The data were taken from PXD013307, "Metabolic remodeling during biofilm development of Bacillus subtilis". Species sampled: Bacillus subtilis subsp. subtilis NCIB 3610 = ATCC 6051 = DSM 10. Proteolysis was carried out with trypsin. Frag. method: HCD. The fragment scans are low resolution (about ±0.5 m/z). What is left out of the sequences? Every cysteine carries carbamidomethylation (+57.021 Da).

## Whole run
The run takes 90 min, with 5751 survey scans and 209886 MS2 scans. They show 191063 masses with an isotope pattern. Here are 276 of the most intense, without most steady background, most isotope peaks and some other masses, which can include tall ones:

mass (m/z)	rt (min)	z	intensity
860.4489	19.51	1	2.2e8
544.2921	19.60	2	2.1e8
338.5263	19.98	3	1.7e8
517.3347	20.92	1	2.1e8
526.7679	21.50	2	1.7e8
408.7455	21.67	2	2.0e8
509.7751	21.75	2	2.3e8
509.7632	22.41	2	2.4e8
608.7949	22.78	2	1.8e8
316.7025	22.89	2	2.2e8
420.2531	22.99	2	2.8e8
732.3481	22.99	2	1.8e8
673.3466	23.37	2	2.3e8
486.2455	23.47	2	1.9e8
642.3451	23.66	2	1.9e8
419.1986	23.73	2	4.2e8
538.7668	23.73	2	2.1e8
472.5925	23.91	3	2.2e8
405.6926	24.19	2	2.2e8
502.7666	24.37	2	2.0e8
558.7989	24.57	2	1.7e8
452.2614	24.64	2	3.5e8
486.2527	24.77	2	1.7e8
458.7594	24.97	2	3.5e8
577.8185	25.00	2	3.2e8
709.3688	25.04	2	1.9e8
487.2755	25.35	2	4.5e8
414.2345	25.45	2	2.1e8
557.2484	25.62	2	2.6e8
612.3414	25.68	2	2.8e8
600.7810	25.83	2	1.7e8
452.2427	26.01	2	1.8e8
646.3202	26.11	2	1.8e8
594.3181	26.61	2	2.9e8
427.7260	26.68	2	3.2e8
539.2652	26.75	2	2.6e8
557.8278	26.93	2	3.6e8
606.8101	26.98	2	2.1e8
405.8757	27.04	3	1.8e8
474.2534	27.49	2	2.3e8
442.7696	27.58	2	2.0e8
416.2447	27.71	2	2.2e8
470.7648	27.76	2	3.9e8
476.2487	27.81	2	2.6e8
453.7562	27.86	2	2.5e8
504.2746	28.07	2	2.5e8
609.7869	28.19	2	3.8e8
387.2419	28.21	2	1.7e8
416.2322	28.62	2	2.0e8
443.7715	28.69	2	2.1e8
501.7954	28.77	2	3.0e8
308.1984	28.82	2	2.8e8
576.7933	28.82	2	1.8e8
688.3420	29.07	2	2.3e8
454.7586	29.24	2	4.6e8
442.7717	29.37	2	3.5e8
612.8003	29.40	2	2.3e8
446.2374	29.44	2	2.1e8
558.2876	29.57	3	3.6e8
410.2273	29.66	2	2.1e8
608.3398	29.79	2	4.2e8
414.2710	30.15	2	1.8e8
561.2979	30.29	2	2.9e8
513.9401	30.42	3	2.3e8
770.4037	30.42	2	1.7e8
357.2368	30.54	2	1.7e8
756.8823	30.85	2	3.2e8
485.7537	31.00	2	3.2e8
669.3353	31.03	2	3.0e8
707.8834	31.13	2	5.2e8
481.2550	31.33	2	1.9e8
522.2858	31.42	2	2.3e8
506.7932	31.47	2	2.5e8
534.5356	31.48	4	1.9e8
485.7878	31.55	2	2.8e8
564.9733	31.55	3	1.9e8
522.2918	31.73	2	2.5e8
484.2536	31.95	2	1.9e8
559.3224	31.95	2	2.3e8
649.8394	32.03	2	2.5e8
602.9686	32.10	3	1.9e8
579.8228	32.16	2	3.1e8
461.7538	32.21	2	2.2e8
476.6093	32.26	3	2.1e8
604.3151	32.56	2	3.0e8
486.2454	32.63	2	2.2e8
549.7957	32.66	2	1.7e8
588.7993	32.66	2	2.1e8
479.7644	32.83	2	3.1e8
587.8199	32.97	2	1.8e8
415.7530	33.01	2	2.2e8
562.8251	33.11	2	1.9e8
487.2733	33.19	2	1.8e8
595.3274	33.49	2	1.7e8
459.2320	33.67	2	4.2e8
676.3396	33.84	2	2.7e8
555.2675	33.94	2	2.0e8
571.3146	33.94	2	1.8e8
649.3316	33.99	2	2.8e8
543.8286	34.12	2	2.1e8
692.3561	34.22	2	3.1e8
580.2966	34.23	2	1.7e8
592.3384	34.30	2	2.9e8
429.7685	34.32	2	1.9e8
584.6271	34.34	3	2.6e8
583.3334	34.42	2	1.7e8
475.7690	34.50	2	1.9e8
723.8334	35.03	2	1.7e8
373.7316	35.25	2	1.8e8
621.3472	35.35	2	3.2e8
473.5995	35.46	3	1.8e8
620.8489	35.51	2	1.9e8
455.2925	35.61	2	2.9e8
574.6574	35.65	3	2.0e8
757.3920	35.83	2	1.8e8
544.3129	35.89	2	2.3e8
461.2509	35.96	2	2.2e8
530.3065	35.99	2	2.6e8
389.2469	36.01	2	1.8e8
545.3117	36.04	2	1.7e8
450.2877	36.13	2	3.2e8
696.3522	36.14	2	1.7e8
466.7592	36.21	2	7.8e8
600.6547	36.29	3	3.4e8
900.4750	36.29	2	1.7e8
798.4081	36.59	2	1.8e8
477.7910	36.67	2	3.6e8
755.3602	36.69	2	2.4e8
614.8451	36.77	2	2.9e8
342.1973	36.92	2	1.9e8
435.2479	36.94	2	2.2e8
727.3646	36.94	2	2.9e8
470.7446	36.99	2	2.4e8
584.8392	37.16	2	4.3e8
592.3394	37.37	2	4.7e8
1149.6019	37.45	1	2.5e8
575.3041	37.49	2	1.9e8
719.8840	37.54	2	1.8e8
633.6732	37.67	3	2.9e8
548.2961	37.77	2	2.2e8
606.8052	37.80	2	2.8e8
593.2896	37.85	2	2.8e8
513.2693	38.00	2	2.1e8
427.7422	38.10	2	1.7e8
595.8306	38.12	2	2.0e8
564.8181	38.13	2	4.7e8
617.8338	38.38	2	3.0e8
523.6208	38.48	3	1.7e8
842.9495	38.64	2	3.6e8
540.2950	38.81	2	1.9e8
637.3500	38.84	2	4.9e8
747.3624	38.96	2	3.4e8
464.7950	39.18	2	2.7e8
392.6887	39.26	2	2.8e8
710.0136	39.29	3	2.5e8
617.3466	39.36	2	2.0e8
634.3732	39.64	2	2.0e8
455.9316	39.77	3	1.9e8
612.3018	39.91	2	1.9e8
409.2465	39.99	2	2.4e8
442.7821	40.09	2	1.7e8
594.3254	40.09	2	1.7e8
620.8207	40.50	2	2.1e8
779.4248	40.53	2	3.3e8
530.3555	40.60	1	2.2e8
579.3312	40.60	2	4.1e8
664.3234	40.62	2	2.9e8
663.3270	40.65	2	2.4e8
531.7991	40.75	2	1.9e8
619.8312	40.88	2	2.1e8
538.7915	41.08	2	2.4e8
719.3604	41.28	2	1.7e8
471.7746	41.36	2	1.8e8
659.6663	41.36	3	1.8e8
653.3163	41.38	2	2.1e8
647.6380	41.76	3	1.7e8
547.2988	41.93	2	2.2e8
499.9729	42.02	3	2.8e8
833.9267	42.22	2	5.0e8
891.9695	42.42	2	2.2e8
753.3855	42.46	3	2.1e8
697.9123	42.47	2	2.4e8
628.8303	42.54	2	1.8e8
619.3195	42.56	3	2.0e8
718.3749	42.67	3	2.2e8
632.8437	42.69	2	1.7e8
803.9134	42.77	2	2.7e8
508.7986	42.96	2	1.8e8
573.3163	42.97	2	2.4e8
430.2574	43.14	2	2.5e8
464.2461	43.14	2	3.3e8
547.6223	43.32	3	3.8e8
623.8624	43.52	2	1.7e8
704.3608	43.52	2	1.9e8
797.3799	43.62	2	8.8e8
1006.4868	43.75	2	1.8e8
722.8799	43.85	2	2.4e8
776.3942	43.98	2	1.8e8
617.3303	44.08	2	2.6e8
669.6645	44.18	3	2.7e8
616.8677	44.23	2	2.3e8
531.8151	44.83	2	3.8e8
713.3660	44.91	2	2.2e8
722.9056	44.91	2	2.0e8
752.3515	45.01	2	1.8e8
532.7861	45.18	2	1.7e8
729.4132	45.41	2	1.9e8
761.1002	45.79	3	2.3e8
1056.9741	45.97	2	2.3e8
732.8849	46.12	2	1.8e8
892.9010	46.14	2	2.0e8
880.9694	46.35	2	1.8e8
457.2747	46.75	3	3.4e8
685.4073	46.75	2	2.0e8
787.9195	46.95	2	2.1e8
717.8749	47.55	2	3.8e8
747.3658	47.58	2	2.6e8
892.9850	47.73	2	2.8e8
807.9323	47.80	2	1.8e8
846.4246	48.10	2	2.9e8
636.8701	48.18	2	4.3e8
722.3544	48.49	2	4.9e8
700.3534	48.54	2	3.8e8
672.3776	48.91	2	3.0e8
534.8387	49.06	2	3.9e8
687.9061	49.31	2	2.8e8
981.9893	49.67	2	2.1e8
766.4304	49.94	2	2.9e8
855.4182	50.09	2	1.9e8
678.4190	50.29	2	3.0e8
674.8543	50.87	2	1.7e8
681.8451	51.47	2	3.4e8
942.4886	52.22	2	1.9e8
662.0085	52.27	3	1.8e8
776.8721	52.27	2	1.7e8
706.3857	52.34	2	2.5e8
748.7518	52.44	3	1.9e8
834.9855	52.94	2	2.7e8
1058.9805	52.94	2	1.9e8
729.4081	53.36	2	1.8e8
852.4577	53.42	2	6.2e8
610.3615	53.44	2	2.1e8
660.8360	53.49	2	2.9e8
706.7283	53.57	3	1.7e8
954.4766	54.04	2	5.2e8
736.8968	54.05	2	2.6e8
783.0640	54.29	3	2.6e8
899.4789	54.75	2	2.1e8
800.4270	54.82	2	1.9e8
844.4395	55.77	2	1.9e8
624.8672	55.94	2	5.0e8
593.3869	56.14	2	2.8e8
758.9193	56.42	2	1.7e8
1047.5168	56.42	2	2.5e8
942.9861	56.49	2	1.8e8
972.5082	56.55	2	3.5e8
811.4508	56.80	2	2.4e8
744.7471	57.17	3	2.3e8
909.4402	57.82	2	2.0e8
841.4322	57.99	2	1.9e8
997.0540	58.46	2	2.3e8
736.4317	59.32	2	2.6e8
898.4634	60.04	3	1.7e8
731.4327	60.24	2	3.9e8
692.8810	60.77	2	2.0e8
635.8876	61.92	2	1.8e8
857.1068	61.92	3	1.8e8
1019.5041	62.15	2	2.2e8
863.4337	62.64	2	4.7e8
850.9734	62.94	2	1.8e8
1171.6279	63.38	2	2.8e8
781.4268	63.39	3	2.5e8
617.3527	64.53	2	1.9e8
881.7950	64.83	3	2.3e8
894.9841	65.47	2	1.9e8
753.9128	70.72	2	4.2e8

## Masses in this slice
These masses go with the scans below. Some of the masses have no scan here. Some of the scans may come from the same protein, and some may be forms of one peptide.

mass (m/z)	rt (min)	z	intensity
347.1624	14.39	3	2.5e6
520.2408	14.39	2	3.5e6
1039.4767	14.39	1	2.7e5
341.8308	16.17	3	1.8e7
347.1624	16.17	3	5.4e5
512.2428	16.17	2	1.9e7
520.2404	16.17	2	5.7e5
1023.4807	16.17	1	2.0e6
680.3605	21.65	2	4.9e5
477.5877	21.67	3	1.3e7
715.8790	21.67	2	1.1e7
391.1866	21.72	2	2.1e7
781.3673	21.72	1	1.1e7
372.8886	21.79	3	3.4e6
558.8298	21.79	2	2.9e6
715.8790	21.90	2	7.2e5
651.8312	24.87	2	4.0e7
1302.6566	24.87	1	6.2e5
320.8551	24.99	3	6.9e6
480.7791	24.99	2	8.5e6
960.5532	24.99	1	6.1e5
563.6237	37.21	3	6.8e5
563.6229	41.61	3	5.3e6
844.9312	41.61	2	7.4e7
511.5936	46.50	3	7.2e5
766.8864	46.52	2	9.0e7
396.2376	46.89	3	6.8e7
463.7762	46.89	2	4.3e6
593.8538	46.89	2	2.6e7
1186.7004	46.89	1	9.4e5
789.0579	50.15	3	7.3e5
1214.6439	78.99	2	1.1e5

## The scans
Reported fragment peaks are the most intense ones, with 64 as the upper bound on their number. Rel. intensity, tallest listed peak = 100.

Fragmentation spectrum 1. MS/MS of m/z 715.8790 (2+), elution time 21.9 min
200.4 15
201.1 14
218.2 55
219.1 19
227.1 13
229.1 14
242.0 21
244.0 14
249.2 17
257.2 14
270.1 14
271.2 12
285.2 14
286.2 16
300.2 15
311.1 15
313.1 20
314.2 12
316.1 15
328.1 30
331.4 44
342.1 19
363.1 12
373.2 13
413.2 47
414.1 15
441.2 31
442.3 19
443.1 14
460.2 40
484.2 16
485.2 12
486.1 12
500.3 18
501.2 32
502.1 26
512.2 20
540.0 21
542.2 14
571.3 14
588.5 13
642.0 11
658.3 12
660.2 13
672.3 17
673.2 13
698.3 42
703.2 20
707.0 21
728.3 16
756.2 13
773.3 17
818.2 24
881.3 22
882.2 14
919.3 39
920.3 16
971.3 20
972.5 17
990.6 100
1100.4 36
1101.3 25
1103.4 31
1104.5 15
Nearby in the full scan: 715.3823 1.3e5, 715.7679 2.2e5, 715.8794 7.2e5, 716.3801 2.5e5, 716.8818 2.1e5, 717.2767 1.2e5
Match: KAGAIATDNEELAK [confident]
Peaks accounted for: 218.2 (y2 +AK), 460.2 (y4 +EL), 703.2 (y6 +NE), 818.2 (y7 +D), 919.3 (y8 +T), 990.6 (y9 +A), 1103.4 (y10 +I), 328.1 (b4), 441.2 (b5 +I), 512.2 (b6 +A), 728.3 (b8 +TD), 971.3 (b10 +NE), 1100.4 (b11 +E), 201.1 (y2-NH3), 313.1 (y3-H2O), 311.1 (b4-NH3), 229.1 (a3), 413.2 (a5), 484.2 (a6), 707.0 (p-H2O(2+)), 920.3 (y8 isotope), 1101.3 (b11 isotope), 1104.5 (y10 isotope)

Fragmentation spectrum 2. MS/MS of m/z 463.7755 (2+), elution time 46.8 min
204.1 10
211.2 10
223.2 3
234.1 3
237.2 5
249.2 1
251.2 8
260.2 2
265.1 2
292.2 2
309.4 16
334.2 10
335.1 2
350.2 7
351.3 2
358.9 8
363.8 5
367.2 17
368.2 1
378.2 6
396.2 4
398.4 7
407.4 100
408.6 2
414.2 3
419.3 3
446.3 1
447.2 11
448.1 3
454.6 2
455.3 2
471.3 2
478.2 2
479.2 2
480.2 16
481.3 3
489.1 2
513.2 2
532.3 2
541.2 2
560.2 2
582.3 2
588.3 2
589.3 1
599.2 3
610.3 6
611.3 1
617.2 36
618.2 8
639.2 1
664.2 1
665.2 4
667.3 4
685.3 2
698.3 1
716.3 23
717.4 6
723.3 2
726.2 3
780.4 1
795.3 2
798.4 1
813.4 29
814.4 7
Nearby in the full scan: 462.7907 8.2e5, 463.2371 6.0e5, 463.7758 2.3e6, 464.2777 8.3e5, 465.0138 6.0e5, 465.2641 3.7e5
Match: LPVHLYGK [confident]
Peaks accounted for: 204.1 (y2 +GK), 367.2 (y3 +Y), 480.2 (y4 +L), 617.2 (y5 +H), 309.4 (y5(2+)), 716.3 (y6 +V), 813.4 (y7 +P), 407.4 (y7(2+)), 211.2 (b2 +LP), 447.2 (b4 +VH), 560.2 (b5 +L), 599.2 (y5-H2O), 419.3 (a4), 368.2 (y3 isotope), 448.1 (b4 isotope), 481.3 (y4 isotope), 618.2 (y5 isotope), 717.4 (y6 isotope), 814.4 (y7 isotope)

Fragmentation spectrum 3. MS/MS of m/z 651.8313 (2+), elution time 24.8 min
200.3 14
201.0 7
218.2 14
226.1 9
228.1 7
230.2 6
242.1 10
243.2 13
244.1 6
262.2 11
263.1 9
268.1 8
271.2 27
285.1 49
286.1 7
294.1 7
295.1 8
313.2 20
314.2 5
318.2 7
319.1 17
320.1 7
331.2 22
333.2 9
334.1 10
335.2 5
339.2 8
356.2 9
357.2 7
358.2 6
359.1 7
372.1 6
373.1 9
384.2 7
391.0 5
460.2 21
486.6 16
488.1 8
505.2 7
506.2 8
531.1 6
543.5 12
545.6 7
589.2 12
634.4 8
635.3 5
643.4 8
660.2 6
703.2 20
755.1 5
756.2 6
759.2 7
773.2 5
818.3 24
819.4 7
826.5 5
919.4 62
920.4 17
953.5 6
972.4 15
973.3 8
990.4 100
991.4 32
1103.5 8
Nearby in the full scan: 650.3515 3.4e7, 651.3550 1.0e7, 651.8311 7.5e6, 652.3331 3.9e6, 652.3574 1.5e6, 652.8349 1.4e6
Relative to scan 1, the neutral mass is about 128.10 Da lighter. The peaks in common include scan 1's y2, y4, y6, y7, y8, y9 and y10. Moved by the same mass: that scan's b6 to 384.2 (b5 here), b11 to 972.4 (b10 here).
Match: AGAIATDNEELAK [confident]
Peaks accounted for: 218.2 (y2 +AK), 331.2 (y3 +L), 460.2 (y4 +E), 589.2 (y5 +E), 703.2 (y6 +N), 818.3 (y7 +D), 919.4 (y8 +T), 990.4 (y9 +A), 1103.5 (y10 +I), 384.2 (b5), 972.4 (b10), 295.1 (b4-H2O), 285.1 (a4), 356.2 (a5), 313.2 (b4 or y3-H2O), 819.4 (y7 isotope), 920.4 (y8 isotope), 973.3 (b10 isotope), 991.4 (y9 isotope)

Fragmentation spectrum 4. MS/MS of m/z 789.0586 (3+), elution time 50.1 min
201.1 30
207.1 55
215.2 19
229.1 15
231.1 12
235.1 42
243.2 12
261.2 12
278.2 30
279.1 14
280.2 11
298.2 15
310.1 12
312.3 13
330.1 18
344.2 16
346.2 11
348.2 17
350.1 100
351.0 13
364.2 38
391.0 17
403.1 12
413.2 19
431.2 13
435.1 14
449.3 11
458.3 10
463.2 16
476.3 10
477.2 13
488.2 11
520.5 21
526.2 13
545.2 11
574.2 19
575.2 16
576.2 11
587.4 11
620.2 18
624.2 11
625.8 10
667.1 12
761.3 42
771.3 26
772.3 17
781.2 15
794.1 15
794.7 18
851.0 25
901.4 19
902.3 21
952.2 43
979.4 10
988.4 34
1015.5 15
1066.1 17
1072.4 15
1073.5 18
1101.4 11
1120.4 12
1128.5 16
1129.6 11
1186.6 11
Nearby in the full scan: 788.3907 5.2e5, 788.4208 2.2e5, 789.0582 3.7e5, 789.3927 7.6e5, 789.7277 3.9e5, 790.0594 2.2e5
Match: YADITTLSFNPYK(but)NFGVCGK [possible]
Peaks accounted for: 364.2 (y3 +CGK), 520.5 (y5 +GV), 781.2 (y7 +NF), 979.4 (y8 +K(but)), 620.2 (y10(2+) +PY), 794.7 (y13(2+) +SFN), 851.0 (y14(2+) +L), 901.4 (y15(2+) +T), 1066.1 (y18(2+) +DIT), 235.1 (b2 +YA), 350.1 (b3 +D), 346.2 (y3-H2O), 207.1 (a2), 463.2 (y4 or b4), 952.2 (y16(2+) or b16(2+)), 351.0 (b3 isotope)

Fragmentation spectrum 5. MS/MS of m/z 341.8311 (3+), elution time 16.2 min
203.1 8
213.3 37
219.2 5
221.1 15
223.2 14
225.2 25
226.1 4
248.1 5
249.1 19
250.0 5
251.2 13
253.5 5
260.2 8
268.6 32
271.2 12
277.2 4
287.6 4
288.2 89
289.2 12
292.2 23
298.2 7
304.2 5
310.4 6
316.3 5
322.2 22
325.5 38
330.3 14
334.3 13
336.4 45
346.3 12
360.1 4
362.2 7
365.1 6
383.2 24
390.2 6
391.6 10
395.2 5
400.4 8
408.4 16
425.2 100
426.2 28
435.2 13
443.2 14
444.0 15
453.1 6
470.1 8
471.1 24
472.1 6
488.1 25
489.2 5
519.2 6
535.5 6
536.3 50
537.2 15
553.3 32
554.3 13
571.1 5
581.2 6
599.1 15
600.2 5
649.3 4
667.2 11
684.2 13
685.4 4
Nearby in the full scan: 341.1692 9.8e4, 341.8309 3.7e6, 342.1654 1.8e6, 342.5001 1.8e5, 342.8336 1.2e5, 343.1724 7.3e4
Match: HSDMQHIR [confident]
Peaks accounted for: 288.2 (y2 +IR), 425.2 (y3 +H), 213.3 (y3(2+)), 553.3 (y4 +Q), 277.2 (y4(2+)), 684.2 (y5 +M), 444.0 (y7(2+) +SD), 225.2 (b2 +HS), 471.1 (b4 +DM), 599.1 (b5 +Q), 667.2 (y5-NH3), 453.1 (b4-H2O), 581.2 (b5-H2O), 426.2 (y3 isotope), 472.1 (b4 isotope), 554.3 (y4 isotope), 600.2 (b5 isotope), 685.4 (y5 isotope)

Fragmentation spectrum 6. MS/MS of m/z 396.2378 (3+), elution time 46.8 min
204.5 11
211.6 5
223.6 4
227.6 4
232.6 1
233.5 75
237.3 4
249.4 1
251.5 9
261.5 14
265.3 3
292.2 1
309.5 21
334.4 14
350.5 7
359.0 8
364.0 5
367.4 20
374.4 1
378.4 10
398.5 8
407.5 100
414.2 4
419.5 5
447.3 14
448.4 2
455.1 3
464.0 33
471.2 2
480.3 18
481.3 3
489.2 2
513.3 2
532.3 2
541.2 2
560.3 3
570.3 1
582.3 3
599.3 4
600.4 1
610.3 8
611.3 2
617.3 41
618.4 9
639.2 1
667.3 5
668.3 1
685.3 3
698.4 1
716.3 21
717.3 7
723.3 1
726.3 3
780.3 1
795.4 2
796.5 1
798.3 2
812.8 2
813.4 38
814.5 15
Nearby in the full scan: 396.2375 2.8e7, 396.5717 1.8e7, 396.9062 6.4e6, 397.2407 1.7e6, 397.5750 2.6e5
Compared with scan 2, this peptide measures about 260.16 Da heavier. The two peak together, so the shorter may have broken off the longer in the ion source. The peaks in common include that scan's y3, y4, y5, y5(2+), y6, y7 and y7(2+). Shifted by that mass: that scan's b2 to 471.2 (b4 here).
Match: FILPVHLYGK [confident]
Peaks accounted for: 367.4 (y3 +YGK), 480.3 (y4 +L), 617.3 (y5 +H), 309.5 (y5(2+)), 716.3 (y6 +V), 359.0 (y6(2+)), 813.4 (y7 +P), 407.5 (y7(2+)), 464.0 (y8(2+) +L), 471.2 (b4), 481.3 (y4 isotope), 618.4 (y5 isotope), 717.3 (y6 isotope), 814.5 (y7 isotope)

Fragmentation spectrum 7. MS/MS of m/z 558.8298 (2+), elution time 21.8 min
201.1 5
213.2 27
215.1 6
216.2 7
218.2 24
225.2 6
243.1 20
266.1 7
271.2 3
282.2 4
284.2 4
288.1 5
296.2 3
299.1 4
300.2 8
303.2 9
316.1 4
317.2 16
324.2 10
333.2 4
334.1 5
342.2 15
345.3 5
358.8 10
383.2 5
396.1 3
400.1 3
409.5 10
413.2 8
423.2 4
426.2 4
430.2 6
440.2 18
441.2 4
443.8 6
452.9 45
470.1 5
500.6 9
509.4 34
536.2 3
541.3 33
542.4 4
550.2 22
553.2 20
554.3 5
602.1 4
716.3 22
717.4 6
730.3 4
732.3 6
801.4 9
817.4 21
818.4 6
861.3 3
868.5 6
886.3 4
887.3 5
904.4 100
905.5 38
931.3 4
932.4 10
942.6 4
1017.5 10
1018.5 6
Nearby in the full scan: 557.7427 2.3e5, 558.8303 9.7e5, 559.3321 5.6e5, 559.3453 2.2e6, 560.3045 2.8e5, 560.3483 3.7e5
Match: VLSTYLHKR [confident]
Peaks accounted for: 303.2 (y2 +KR), 440.2 (y3 +H), 553.2 (y4 +L), 716.3 (y5 +Y), 358.8 (y5(2+)), 817.4 (y6 +T), 409.5 (y6(2+)), 904.4 (y7 +S), 452.9 (y7(2+)), 1017.5 (y8 +L), 509.4 (y8(2+)), 213.2 (b2 +VL), 300.2 (b3 +S), 942.6 (b8), 423.2 (y3-NH3), 887.3 (y7-NH3), 282.2 (b3-H2O), 383.2 (b4-H2O), 441.2 (y3 isotope), 554.3 (y4 isotope), 717.4 (y5 isotope), 818.4 (y6 isotope), 905.5 (y7 isotope), 1018.5 (y8 isotope)

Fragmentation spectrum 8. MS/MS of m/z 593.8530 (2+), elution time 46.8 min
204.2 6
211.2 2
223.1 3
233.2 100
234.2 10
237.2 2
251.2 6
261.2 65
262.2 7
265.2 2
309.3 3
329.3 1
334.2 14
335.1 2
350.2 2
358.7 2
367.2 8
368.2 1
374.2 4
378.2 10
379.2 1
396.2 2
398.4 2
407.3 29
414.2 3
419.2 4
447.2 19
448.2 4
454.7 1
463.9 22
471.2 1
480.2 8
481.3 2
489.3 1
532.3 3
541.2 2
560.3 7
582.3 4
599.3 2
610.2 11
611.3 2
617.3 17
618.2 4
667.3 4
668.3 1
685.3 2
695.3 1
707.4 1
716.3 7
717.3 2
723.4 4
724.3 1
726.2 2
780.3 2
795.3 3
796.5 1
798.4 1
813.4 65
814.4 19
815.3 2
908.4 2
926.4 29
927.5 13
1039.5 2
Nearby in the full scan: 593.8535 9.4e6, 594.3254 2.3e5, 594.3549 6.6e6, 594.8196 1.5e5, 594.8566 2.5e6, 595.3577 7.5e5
The same neutral mass as scan 6, in a different charge state and at about the same time. The peaks in common include that scan's y4, y5, y5(2+), y6, y6(2+), y7, y7(2+) and y8(2+).
Match: FILPVHLYGK [confident]
Peaks accounted for: 204.2 (y2 +GK), 367.2 (y3 +Y), 480.2 (y4 +L), 617.3 (y5 +H), 309.3 (y5(2+)), 716.3 (y6 +V), 358.7 (y6(2+)), 813.4 (y7 +P), 407.3 (y7(2+)), 926.4 (y8 +L), 463.9 (y8(2+)), 261.2 (b2 +FI), 374.2 (b3 +L), 599.3 (y5-H2O), 795.3 (y7-H2O), 908.4 (y8-H2O), 233.2 (a2), 368.2 (y3 isotope), 481.3 (y4 isotope), 618.2 (y5 isotope), 717.3 (y6 isotope), 814.4 (y7 isotope), 927.5 (y8 isotope)

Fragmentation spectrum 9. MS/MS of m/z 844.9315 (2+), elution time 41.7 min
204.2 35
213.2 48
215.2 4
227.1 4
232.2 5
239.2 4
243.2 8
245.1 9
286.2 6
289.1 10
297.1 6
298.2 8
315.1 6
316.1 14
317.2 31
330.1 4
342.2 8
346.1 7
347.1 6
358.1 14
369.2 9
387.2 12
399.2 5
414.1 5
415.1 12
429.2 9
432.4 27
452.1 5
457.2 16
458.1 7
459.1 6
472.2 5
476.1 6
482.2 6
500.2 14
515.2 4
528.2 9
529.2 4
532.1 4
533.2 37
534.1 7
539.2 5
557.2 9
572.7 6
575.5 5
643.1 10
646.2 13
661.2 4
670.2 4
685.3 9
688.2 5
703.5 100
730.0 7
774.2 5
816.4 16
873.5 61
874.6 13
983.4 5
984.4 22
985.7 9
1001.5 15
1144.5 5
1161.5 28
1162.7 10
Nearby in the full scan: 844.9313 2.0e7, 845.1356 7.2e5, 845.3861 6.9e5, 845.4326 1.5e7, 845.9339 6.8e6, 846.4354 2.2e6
Match: VIEDACQGIGLTDLGK [confident]
Peaks accounted for: 204.2 (y2 +GK), 317.2 (y3 +L), 432.4 (y4 +D), 533.2 (y5 +T), 646.2 (y6 +L), 703.5 (y7 +G), 873.5 (y9 +GI), 1001.5 (y10 +Q), 1161.5 (y11 +C), 213.2 (b2 +VI), 342.2 (b3 +E), 457.2 (b4 +D), 528.2 (b5 +A), 688.2 (b6 +C), 414.1 (y4-H2O), 415.1 (y4-NH3), 515.2 (y5-H2O), 685.3 (y7-H2O), 983.4 (y10-H2O), 984.4 (y10-NH3), 1144.5 (y11-NH3), 670.2 (b6-H2O), 429.2 (a4), 500.2 (a5), 816.4 (b7 or y8), 529.2 (b5 isotope), 534.1 (y5 isotope), 874.6 (y9 isotope), 1162.7 (y11 isotope)

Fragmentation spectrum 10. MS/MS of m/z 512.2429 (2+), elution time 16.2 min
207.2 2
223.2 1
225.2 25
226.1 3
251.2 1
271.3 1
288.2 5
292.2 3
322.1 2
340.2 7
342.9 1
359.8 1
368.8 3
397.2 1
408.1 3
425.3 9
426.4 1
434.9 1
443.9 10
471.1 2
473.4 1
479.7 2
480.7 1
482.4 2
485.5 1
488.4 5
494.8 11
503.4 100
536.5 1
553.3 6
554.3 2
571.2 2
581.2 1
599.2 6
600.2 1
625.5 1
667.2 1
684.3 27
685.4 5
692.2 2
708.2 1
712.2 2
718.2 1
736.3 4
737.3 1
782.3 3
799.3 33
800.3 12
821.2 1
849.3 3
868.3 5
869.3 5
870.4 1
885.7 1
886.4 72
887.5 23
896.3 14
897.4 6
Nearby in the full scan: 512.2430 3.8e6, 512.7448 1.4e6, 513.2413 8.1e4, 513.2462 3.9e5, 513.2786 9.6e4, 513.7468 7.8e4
Same neutral mass as scan 5, at another charge and at about the same time. Shared peaks include scan 5's b2, b4, b5, y2, y3, y4, y5 and y7(2+).
Match: HSDMQHIR [confident]
Peaks accounted for: 288.2 (y2 +IR), 425.3 (y3 +H), 553.3 (y4 +Q), 684.3 (y5 +M), 799.3 (y6 +D), 886.4 (y7 +S), 443.9 (y7(2+)), 225.2 (b2 +HS), 340.2 (b3 +D), 471.1 (b4 +M), 599.2 (b5 +Q), 736.3 (b6 +H), 849.3 (b7 +I), 782.3 (y6-NH3), 869.3 (y7-NH3), 322.1 (b3-H2O), 503.4 (p-H2O(2+)), 426.4 (y3 isotope), 554.3 (y4 isotope), 600.2 (b5 isotope), 685.4 (y5 isotope), 737.3 (b6 isotope), 800.3 (y6 isotope), 870.4 (y7-NH3 isotope), 887.5 (y7 isotope)

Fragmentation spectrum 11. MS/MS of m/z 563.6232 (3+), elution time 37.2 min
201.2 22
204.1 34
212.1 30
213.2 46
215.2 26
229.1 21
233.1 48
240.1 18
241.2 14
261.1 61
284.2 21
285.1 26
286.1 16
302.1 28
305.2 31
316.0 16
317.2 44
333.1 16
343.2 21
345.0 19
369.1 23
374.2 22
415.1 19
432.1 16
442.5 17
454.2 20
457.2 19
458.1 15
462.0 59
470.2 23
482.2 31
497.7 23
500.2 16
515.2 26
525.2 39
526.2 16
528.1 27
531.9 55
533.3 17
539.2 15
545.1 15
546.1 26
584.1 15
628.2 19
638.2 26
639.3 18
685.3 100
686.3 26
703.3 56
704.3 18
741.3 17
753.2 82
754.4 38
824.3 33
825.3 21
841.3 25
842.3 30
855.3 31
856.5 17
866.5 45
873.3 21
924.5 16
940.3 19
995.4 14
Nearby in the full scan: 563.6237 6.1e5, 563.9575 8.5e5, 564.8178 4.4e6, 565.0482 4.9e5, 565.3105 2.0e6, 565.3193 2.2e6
Same neutral mass as scan 9, in a different charge state, but 4 min earlier. Recurring here: scan 9's b2, b4, b5, y2, y3, y4, y5 and y7.
Match: VIEDACQGIGLTDLGK [confident]
Peaks accounted for: 204.1 (y2 +GK), 317.2 (y3 +L), 432.1 (y4 +D), 533.3 (y5 +T), 703.3 (y7 +GL), 213.2 (b2 +VI), 457.2 (b4 +ED), 528.1 (b5 +A), 515.2 (y5-H2O), 628.2 (y6-H2O), 873.3 (b8 or y9), 704.3 (y7 isotope)

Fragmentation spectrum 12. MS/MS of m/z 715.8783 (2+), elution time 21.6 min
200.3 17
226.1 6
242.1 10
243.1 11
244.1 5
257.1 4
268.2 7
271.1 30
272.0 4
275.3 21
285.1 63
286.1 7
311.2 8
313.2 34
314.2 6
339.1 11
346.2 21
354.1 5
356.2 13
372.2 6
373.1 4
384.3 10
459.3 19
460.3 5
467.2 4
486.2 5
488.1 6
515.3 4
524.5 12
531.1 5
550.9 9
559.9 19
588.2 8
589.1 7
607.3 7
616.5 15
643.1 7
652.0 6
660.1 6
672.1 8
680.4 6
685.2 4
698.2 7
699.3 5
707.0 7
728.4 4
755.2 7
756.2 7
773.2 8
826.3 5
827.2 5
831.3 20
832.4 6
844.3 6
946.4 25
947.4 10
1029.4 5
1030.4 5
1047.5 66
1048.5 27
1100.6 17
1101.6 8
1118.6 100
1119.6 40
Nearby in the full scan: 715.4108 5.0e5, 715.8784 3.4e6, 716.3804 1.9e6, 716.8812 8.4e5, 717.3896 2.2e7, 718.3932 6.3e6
Relative to scan 3, the neutral mass is about 128.09 Da heavier. The peaks in common include that scan's b5. Moved by the same mass: that scan's y2 to 346.2 (y3 here), y3 to 459.3 (y4 here), y4 to 588.2 (y5 here), y6 to 831.3 (y7 here), y7 to 946.4 (y8 here).
Match: AGAIATDNEELAKK [confident]
Peaks accounted for: 275.3 (y2 +KK), 346.2 (y3 +A), 459.3 (y4 +L), 588.2 (y5 +E), 831.3 (y7 +NE), 946.4 (y8 +D), 1047.5 (y9 +T), 524.5 (y9(2+)), 1118.6 (y10 +A), 559.9 (y10(2+)), 616.5 (y11(2+) +I), 652.0 (y12(2+) +A), 680.4 (y13(2+) +G), 200.3 (b3 +AGA), 313.2 (b4 +I), 384.3 (b5 +A), 257.1 (y2-H2O), 1029.4 (y9-H2O), 1100.6 (y10-H2O), 550.9 (y10-H2O(2+)), 467.2 (b6-H2O), 826.3 (b9-NH3), 285.1 (a4), 356.2 (a5), 707.0 (p-H2O(2+)), 460.3 (y4 isotope), 832.4 (y7 isotope), 947.4 (y8 isotope), 1048.5 (y9 isotope), 1101.6 (y10-H2O isotope), 1119.6 (y10 isotope)

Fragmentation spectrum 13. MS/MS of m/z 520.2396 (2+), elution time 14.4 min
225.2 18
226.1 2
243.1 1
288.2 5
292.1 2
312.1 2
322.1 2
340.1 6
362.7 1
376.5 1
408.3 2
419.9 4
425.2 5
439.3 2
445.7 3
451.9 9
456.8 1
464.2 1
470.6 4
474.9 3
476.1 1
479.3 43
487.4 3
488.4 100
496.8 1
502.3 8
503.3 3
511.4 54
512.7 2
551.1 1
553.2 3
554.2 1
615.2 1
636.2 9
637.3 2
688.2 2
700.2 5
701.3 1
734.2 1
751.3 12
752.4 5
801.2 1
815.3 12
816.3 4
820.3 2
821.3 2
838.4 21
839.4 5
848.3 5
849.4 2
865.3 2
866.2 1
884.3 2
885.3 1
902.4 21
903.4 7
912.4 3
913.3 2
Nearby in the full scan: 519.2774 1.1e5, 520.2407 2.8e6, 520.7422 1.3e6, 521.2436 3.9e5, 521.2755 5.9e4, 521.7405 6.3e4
Relative to scan 5, this peptide measures about 15.99 Da heavier. Shared peaks include that scan's b2, y2, y3 and y4. Shifted by that mass, divided by the ion's charge: that scan's y5 to 700.2, y7(2+) to 451.9.
Match: HSDM(ox)QHIR [confident]
Peaks accounted for: 288.2 (y2 +IR), 425.2 (y3 +H), 553.2 (y4 +Q), 700.2 (y5 +M(ox)), 815.3 (y6 +D), 902.4 (y7 +S), 451.9 (y7(2+)), 225.2 (b2 +HS), 340.1 (b3 +D), 848.3 (b7-NH3), 312.1 (a3), 511.4 (p-H2O(2+)), 554.2 (y4 isotope), 701.3 (y5 isotope), 816.3 (y6 isotope), 849.4 (b7-NH3 isotope), 903.4 (y7 isotope)

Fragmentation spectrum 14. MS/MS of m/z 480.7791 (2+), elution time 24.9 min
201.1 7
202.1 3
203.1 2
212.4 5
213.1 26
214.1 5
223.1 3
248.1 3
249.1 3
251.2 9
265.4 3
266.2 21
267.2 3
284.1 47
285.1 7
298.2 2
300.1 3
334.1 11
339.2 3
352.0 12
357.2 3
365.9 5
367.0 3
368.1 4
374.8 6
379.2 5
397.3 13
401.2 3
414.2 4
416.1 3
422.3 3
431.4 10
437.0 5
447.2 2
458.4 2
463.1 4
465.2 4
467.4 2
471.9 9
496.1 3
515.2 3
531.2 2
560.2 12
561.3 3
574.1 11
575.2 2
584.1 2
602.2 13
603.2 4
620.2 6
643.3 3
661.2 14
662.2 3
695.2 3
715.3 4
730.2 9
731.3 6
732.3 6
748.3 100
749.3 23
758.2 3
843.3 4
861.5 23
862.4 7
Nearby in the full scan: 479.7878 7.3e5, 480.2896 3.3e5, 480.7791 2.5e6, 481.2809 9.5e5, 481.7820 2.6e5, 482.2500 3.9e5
Against scan 7, the neutral mass is about 156.10 Da lighter. Shared peaks include scan 7's b2 and b3. Moved by the same mass: that scan's y3 to 284.1 (y2 here), y4 to 397.3 (y3 here), y5 to 560.2 (y4 here), y6 to 661.2 (y5 here), y7 to 748.3 (y6 here).
Match: VLSTYLHK [confident]
Peaks accounted for: 284.1 (y2 +HK), 397.3 (y3 +L), 560.2 (y4 +Y), 661.2 (y5 +T), 748.3 (y6 +S), 861.5 (y7 +L), 431.4 (y7(2+)), 213.1 (b2 +VL), 300.1 (b3 +S), 401.2 (b4 +T), 266.2 (y2-H2O), 379.2 (y3-H2O), 471.9 (p-H2O(2+)), 561.3 (y4 isotope), 662.2 (y5 isotope), 749.3 (y6 isotope), 862.4 (y7 isotope)

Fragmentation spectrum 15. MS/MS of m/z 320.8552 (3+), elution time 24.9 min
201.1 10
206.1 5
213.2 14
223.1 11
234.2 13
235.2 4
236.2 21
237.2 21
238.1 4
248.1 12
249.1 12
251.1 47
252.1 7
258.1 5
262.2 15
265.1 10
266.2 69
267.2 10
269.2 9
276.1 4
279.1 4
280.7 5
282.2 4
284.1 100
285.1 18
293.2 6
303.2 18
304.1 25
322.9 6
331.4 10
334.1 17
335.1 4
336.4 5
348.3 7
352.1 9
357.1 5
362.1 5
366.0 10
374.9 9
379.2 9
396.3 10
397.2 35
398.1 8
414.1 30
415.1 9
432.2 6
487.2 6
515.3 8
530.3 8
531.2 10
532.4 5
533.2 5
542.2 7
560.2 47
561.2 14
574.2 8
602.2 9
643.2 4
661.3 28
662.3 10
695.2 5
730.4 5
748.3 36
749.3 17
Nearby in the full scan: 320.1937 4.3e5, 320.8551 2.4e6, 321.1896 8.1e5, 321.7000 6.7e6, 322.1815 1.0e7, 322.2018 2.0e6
The same neutral mass as scan 14, in a different charge state and at about the same time. The peaks in common include that scan's b2, y2, y3, y4, y5 and y6.
Match: VLSTYLHK [confident]
Peaks accounted for: 284.1 (y2 +HK), 397.2 (y3 +L), 560.2 (y4 +Y), 280.7 (y4(2+)), 661.3 (y5 +T), 331.4 (y5(2+)), 748.3 (y6 +S), 374.9 (y6(2+)), 213.2 (b2 +VL), 201.1 (b4(2+) +ST), 266.2 (y2-H2O), 730.4 (y6-H2O), 398.1 (y3 isotope), 561.2 (y4 isotope), 662.3 (y5 isotope), 749.3 (y6 isotope)

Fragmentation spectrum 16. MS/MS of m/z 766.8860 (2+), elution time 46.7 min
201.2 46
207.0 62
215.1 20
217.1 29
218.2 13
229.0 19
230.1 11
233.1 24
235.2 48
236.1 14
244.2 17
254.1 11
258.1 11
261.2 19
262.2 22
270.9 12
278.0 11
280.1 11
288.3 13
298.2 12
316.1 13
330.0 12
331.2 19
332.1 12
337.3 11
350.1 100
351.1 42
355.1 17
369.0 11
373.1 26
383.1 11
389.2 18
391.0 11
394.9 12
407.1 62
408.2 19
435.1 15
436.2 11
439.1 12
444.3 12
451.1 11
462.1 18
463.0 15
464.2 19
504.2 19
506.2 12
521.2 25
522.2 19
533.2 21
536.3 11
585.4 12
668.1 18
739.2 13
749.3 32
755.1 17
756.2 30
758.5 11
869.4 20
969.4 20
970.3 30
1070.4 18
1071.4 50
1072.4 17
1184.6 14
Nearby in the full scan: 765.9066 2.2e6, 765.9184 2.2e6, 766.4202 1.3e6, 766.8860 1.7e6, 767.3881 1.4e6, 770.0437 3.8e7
Match: YADITTLSFNPYK [confident]
Peaks accounted for: 407.1 (y3 +PYK), 521.2 (y4 +N), 668.1 (y5 +F), 755.1 (y6 +S), 969.4 (y8 +TL), 1070.4 (y9 +T), 235.2 (b2 +YA), 350.1 (b3 +D), 389.2 (y3-H2O), 504.2 (y4-NH3), 207.0 (a2), 435.1 (a4), 408.2 (y3 isotope)

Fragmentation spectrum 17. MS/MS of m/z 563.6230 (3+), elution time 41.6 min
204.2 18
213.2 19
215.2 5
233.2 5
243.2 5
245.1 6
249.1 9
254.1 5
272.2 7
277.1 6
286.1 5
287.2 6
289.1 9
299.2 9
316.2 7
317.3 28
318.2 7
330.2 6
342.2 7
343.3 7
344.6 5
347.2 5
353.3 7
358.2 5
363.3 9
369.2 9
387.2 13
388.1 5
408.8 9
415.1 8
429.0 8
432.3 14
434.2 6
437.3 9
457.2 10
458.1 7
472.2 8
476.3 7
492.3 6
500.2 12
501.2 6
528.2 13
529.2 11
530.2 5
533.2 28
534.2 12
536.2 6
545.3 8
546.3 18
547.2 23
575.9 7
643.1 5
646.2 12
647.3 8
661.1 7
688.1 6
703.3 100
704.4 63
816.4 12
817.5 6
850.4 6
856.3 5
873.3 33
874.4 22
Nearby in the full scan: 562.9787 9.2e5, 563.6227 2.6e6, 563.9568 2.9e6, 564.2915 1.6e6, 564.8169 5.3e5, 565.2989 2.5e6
The same precursor as scan 11, but 4 min later. Recurring here: that scan's b2, b4, b5, y2, y3, y4, y5 and y7.
Match: VIEDACQGIGLTDLGK [confident]
Peaks accounted for: 204.2 (y2 +GK), 317.3 (y3 +L), 432.3 (y4 +D), 533.2 (y5 +T), 646.2 (y6 +L), 703.3 (y7 +G), 408.8 (y8(2+) +I), 213.2 (b2 +VI), 342.2 (b3 +E), 457.2 (b4 +D), 528.2 (b5 +A), 688.1 (b6 +C), 299.2 (y3-H2O), 415.1 (y4-NH3), 500.2 (a5), 437.3 (y9(2+) or b8(2+)), 816.4 (y8 or b7), 873.3 (b8 or y9), 534.2 (y5 isotope)

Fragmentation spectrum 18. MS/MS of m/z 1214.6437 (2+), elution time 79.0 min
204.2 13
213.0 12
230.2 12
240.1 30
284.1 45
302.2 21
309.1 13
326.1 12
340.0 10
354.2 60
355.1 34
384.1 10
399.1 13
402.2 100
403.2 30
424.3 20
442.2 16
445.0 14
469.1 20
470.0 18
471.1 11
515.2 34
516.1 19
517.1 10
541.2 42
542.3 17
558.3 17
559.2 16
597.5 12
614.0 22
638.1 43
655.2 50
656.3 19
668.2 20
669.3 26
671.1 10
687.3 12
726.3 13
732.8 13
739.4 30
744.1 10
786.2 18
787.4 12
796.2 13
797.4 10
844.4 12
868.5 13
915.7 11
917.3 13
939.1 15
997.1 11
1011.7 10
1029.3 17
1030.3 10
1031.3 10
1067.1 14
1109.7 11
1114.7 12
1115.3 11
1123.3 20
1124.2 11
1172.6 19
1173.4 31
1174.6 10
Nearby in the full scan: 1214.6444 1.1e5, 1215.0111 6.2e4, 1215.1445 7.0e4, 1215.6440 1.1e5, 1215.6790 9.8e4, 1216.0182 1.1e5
Match: LITN(deam)DEVEDILNTLTEVLPTGK [possible]
Peaks accounted for: 204.2 (y2 +GK), 402.2 (y4 +PT), 515.2 (y5 +L), 844.4 (y8 +TEV), 1172.6 (y11 +NTL), 558.3 (b5), 687.3 (b6 +E), 786.2 (b7 +V), 384.1 (y4-H2O), 726.3 (y7-NH3), 541.2 (b5-NH3), 669.3 (b6-H2O), 403.2 (y4 isotope), 542.3 (b5-NH3 isotope)

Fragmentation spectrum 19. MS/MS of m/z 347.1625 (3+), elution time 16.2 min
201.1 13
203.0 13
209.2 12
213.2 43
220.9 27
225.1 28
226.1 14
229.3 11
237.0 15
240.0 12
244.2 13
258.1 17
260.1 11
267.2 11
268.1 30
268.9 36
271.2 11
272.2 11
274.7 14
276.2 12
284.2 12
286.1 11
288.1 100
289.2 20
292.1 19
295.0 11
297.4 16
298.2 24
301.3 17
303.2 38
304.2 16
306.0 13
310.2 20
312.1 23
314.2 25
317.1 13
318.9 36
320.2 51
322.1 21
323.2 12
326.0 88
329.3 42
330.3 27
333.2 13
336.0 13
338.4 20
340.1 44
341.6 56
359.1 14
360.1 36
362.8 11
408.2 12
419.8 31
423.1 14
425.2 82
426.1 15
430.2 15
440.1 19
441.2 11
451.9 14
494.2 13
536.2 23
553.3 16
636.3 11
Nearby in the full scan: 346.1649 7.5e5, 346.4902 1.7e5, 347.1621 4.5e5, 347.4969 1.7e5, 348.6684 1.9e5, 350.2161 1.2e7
Same neutral mass as scan 13, at another charge, but 2 min later. Recurring here: that scan's b2, b3, y2, y3, y4 and y7(2+).
Match: HSDM(ox)QHIR [confident]
Peaks accounted for: 288.1 (y2 +IR), 425.2 (y3 +H), 213.2 (y3(2+)), 553.3 (y4 +Q), 451.9 (y7(2+) +SDM(ox)), 225.1 (b2 +HS), 340.1 (b3 +D), 244.2 (b4(2+) +M(ox)), 312.1 (a3), 408.2 (y6(2+) or y3-NH3), 426.1 (y3 isotope)

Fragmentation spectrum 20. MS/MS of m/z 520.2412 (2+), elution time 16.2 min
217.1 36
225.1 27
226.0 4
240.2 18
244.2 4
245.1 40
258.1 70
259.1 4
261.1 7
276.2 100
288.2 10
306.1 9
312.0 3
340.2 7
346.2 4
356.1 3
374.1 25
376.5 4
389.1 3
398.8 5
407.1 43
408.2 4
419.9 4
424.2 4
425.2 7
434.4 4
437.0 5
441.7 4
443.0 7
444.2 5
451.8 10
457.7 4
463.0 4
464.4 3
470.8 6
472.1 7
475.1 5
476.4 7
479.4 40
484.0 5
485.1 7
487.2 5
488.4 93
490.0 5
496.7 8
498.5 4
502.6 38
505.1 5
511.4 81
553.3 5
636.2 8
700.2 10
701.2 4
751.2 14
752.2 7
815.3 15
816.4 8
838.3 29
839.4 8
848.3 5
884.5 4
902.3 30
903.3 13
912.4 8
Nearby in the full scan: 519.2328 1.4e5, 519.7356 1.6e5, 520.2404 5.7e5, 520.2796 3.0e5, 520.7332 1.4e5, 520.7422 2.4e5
Same neutral mass as scan 19, at another charge and at about the same time. The peaks in common include scan 19's b2, b3, y2, y3, y4 and y7(2+).
Match: HSDM(ox)QHIR [confident]
Peaks accounted for: 288.2 (y2 +IR), 425.2 (y3 +H), 553.3 (y4 +Q), 700.2 (y5 +M(ox)), 815.3 (y6 +D), 902.3 (y7 +S), 451.8 (y7(2+)), 225.1 (b2 +HS), 340.2 (b3 +D), 487.2 (b4 +M(ox)), 407.1 (y3-H2O), 848.3 (b7-NH3), 312.0 (a3), 511.4 (p-H2O(2+)), 701.2 (y5 isotope), 816.4 (y6 isotope), 903.3 (y7 isotope)

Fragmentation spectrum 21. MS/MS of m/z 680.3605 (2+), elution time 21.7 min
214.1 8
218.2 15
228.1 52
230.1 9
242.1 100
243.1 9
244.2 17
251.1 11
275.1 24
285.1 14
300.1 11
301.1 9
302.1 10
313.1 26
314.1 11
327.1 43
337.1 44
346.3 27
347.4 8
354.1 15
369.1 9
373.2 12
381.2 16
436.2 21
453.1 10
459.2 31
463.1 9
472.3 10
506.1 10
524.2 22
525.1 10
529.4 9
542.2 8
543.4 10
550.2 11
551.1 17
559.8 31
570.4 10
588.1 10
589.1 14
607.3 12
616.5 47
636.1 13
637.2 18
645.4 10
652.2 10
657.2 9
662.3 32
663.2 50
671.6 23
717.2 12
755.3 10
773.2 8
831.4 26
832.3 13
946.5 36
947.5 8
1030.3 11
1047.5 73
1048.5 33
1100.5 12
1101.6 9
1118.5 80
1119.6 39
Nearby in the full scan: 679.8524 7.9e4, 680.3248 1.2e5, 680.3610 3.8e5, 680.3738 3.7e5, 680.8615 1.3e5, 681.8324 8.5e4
Relative to scan 12, the neutral mass is about 71.04 Da lighter. The two peak together, so the shorter may have broken off the longer in the ion source. Recurring here: scan 12's y4, y7, y8, y9, y9(2+), y10, y10(2+) and y11(2+). Moved by the same mass: that scan's b4 to 242.1 (b3 here), b5 to 313.1 (b4 here).
Match: GAIATDNEELAKK [confident]
Peaks accounted for: 275.1 (y2 +KK), 346.3 (y3 +A), 459.2 (y4 +L), 717.2 (y6 +EE), 831.4 (y7 +N), 946.5 (y8 +D), 1047.5 (y9 +T), 524.2 (y9(2+)), 1118.5 (y10 +A), 559.8 (y10(2+)), 616.5 (y11(2+) +I), 242.1 (b3 +GAI), 313.1 (b4 +A), 529.4 (b6 +TD), 1100.5 (y10-H2O), 755.3 (b8-NH3), 214.1 (a3), 285.1 (a4), 607.3 (b12(2+) or y11-H2O(2+)), 832.3 (y7 isotope), 947.5 (y8 isotope), 1048.5 (y9 isotope), 1101.6 (y10-H2O isotope), 1119.6 (y10 isotope)

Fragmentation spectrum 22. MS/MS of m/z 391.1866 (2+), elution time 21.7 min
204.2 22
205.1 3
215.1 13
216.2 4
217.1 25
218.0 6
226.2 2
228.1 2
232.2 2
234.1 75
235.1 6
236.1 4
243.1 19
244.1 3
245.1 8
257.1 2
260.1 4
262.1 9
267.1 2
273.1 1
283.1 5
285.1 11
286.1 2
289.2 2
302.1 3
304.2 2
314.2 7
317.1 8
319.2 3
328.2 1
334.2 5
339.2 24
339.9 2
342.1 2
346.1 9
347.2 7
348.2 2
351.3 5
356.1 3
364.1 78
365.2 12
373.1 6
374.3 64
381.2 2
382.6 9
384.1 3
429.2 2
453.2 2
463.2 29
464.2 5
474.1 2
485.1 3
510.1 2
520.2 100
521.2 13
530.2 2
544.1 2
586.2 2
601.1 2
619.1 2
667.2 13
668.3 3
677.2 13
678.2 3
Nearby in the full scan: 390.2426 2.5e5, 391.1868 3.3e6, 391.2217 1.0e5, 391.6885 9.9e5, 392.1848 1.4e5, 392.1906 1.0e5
Match: NFGVCGK [probable]
Peaks accounted for: 204.2 (y2 +GK), 364.1 (y3 +C), 463.2 (y4 +V), 520.2 (y5 +G), 667.2 (y6 +F), 262.1 (b2 +NF), 319.2 (b3 +G), 346.1 (y3-H2O), 245.1 (b2-NH3), 302.1 (b3-NH3), 234.1 (a2), 365.2 (y3 isotope), 464.2 (y4 isotope), 521.2 (y5 isotope), 668.3 (y6 isotope)

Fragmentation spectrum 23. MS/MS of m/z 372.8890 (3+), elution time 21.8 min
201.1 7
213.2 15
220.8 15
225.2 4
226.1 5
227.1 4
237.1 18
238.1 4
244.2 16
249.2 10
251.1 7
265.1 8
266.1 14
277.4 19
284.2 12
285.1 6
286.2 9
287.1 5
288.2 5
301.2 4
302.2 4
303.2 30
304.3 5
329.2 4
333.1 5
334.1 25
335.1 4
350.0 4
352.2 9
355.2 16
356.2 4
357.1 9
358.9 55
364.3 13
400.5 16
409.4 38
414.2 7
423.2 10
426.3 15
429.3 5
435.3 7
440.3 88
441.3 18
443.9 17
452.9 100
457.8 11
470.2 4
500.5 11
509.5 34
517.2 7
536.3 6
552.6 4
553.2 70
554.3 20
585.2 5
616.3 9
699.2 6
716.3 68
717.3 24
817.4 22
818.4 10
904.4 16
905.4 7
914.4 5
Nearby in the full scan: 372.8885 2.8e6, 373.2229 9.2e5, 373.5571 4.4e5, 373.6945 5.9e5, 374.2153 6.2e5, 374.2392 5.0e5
Same neutral mass as scan 7, at another charge and at about the same time. The peaks in common include scan 7's y4, y5, y5(2+), y6, y6(2+), y7, y7(2+) and y8(2+).
Match: VLSTYLHKR [confident]
Peaks accounted for: 303.2 (y2 +KR), 440.3 (y3 +H), 220.8 (y3(2+)), 553.2 (y4 +L), 277.4 (y4(2+)), 716.3 (y5 +Y), 358.9 (y5(2+)), 817.4 (y6 +T), 409.4 (y6(2+)), 904.4 (y7 +S), 452.9 (y7(2+)), 509.5 (y8(2+) +L), 213.2 (b2 +VL), 201.1 (b4(2+) +ST), 286.2 (y2-NH3), 423.2 (y3-NH3), 441.3 (y3 isotope), 554.3 (y4 isotope), 717.3 (y5 isotope), 818.4 (y6 isotope), 905.4 (y7 isotope)

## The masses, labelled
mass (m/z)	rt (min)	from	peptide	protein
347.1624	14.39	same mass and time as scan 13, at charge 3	HSDM(ox)QHIR	ntdA
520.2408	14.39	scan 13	HSDM(ox)QHIR	ntdA
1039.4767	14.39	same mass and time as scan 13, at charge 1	HSDM(ox)QHIR	ntdA
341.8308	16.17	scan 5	HSDMQHIR	ntdA
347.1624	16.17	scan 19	HSDM(ox)QHIR	ntdA
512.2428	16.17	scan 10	HSDMQHIR	ntdA
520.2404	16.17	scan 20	HSDM(ox)QHIR	ntdA
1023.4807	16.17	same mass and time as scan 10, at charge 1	HSDMQHIR	ntdA
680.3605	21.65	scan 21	GAIATDNEELAKK	ntdA
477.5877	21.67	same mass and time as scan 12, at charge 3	AGAIATDNEELAKK	ntdA
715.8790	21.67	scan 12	AGAIATDNEELAKK	ntdA
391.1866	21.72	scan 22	NFGVCGK	ntdA
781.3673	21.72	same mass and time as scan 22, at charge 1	NFGVCGK	ntdA
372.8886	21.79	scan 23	VLSTYLHKR	ntdA
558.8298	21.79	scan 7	VLSTYLHKR	ntdA
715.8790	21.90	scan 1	KAGAIATDNEELAK	ntdA
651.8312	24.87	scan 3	AGAIATDNEELAK	ntdA
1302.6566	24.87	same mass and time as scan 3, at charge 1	AGAIATDNEELAK	ntdA
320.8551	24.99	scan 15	VLSTYLHK	ntdA
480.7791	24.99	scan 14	VLSTYLHK	ntdA
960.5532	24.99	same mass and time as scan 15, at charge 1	VLSTYLHK	ntdA
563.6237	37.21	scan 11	VIEDACQGIGLTDLGK	ntdA
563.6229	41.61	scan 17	VIEDACQGIGLTDLGK	ntdA
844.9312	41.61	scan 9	VIEDACQGIGLTDLGK	ntdA
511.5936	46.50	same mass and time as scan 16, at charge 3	YADITTLSFNPYK	ntdA
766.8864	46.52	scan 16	YADITTLSFNPYK	ntdA
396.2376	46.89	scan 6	FILPVHLYGK	ntdA
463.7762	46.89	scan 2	LPVHLYGK	ntdA
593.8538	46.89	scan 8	FILPVHLYGK	ntdA
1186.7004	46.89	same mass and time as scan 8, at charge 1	FILPVHLYGK	ntdA
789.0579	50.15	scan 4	YADITTLSFNPYK(but)NFGVCGK (only a guess)	ntdA, if the peptide is right
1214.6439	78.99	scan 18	LITN(deam)DEVEDILNTLTEVLPTGK (only a guess)	ntdA, if the peptide is right

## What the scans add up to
- Scans 1, 2, 3, 5, 6, 7, 8, 9, 10, 11, 12, 13, 14, 15, 16, 17, 19, 20, 21, 22 and 23: 12 peptides of 3-oxo-glucose-6-phosphate:glutamate aminotransferase (ntdA, O07566). These scans cover residues 109-117, 192-209 and 219-268 of its 441 residues. Scans 4 and 18 may belong here too.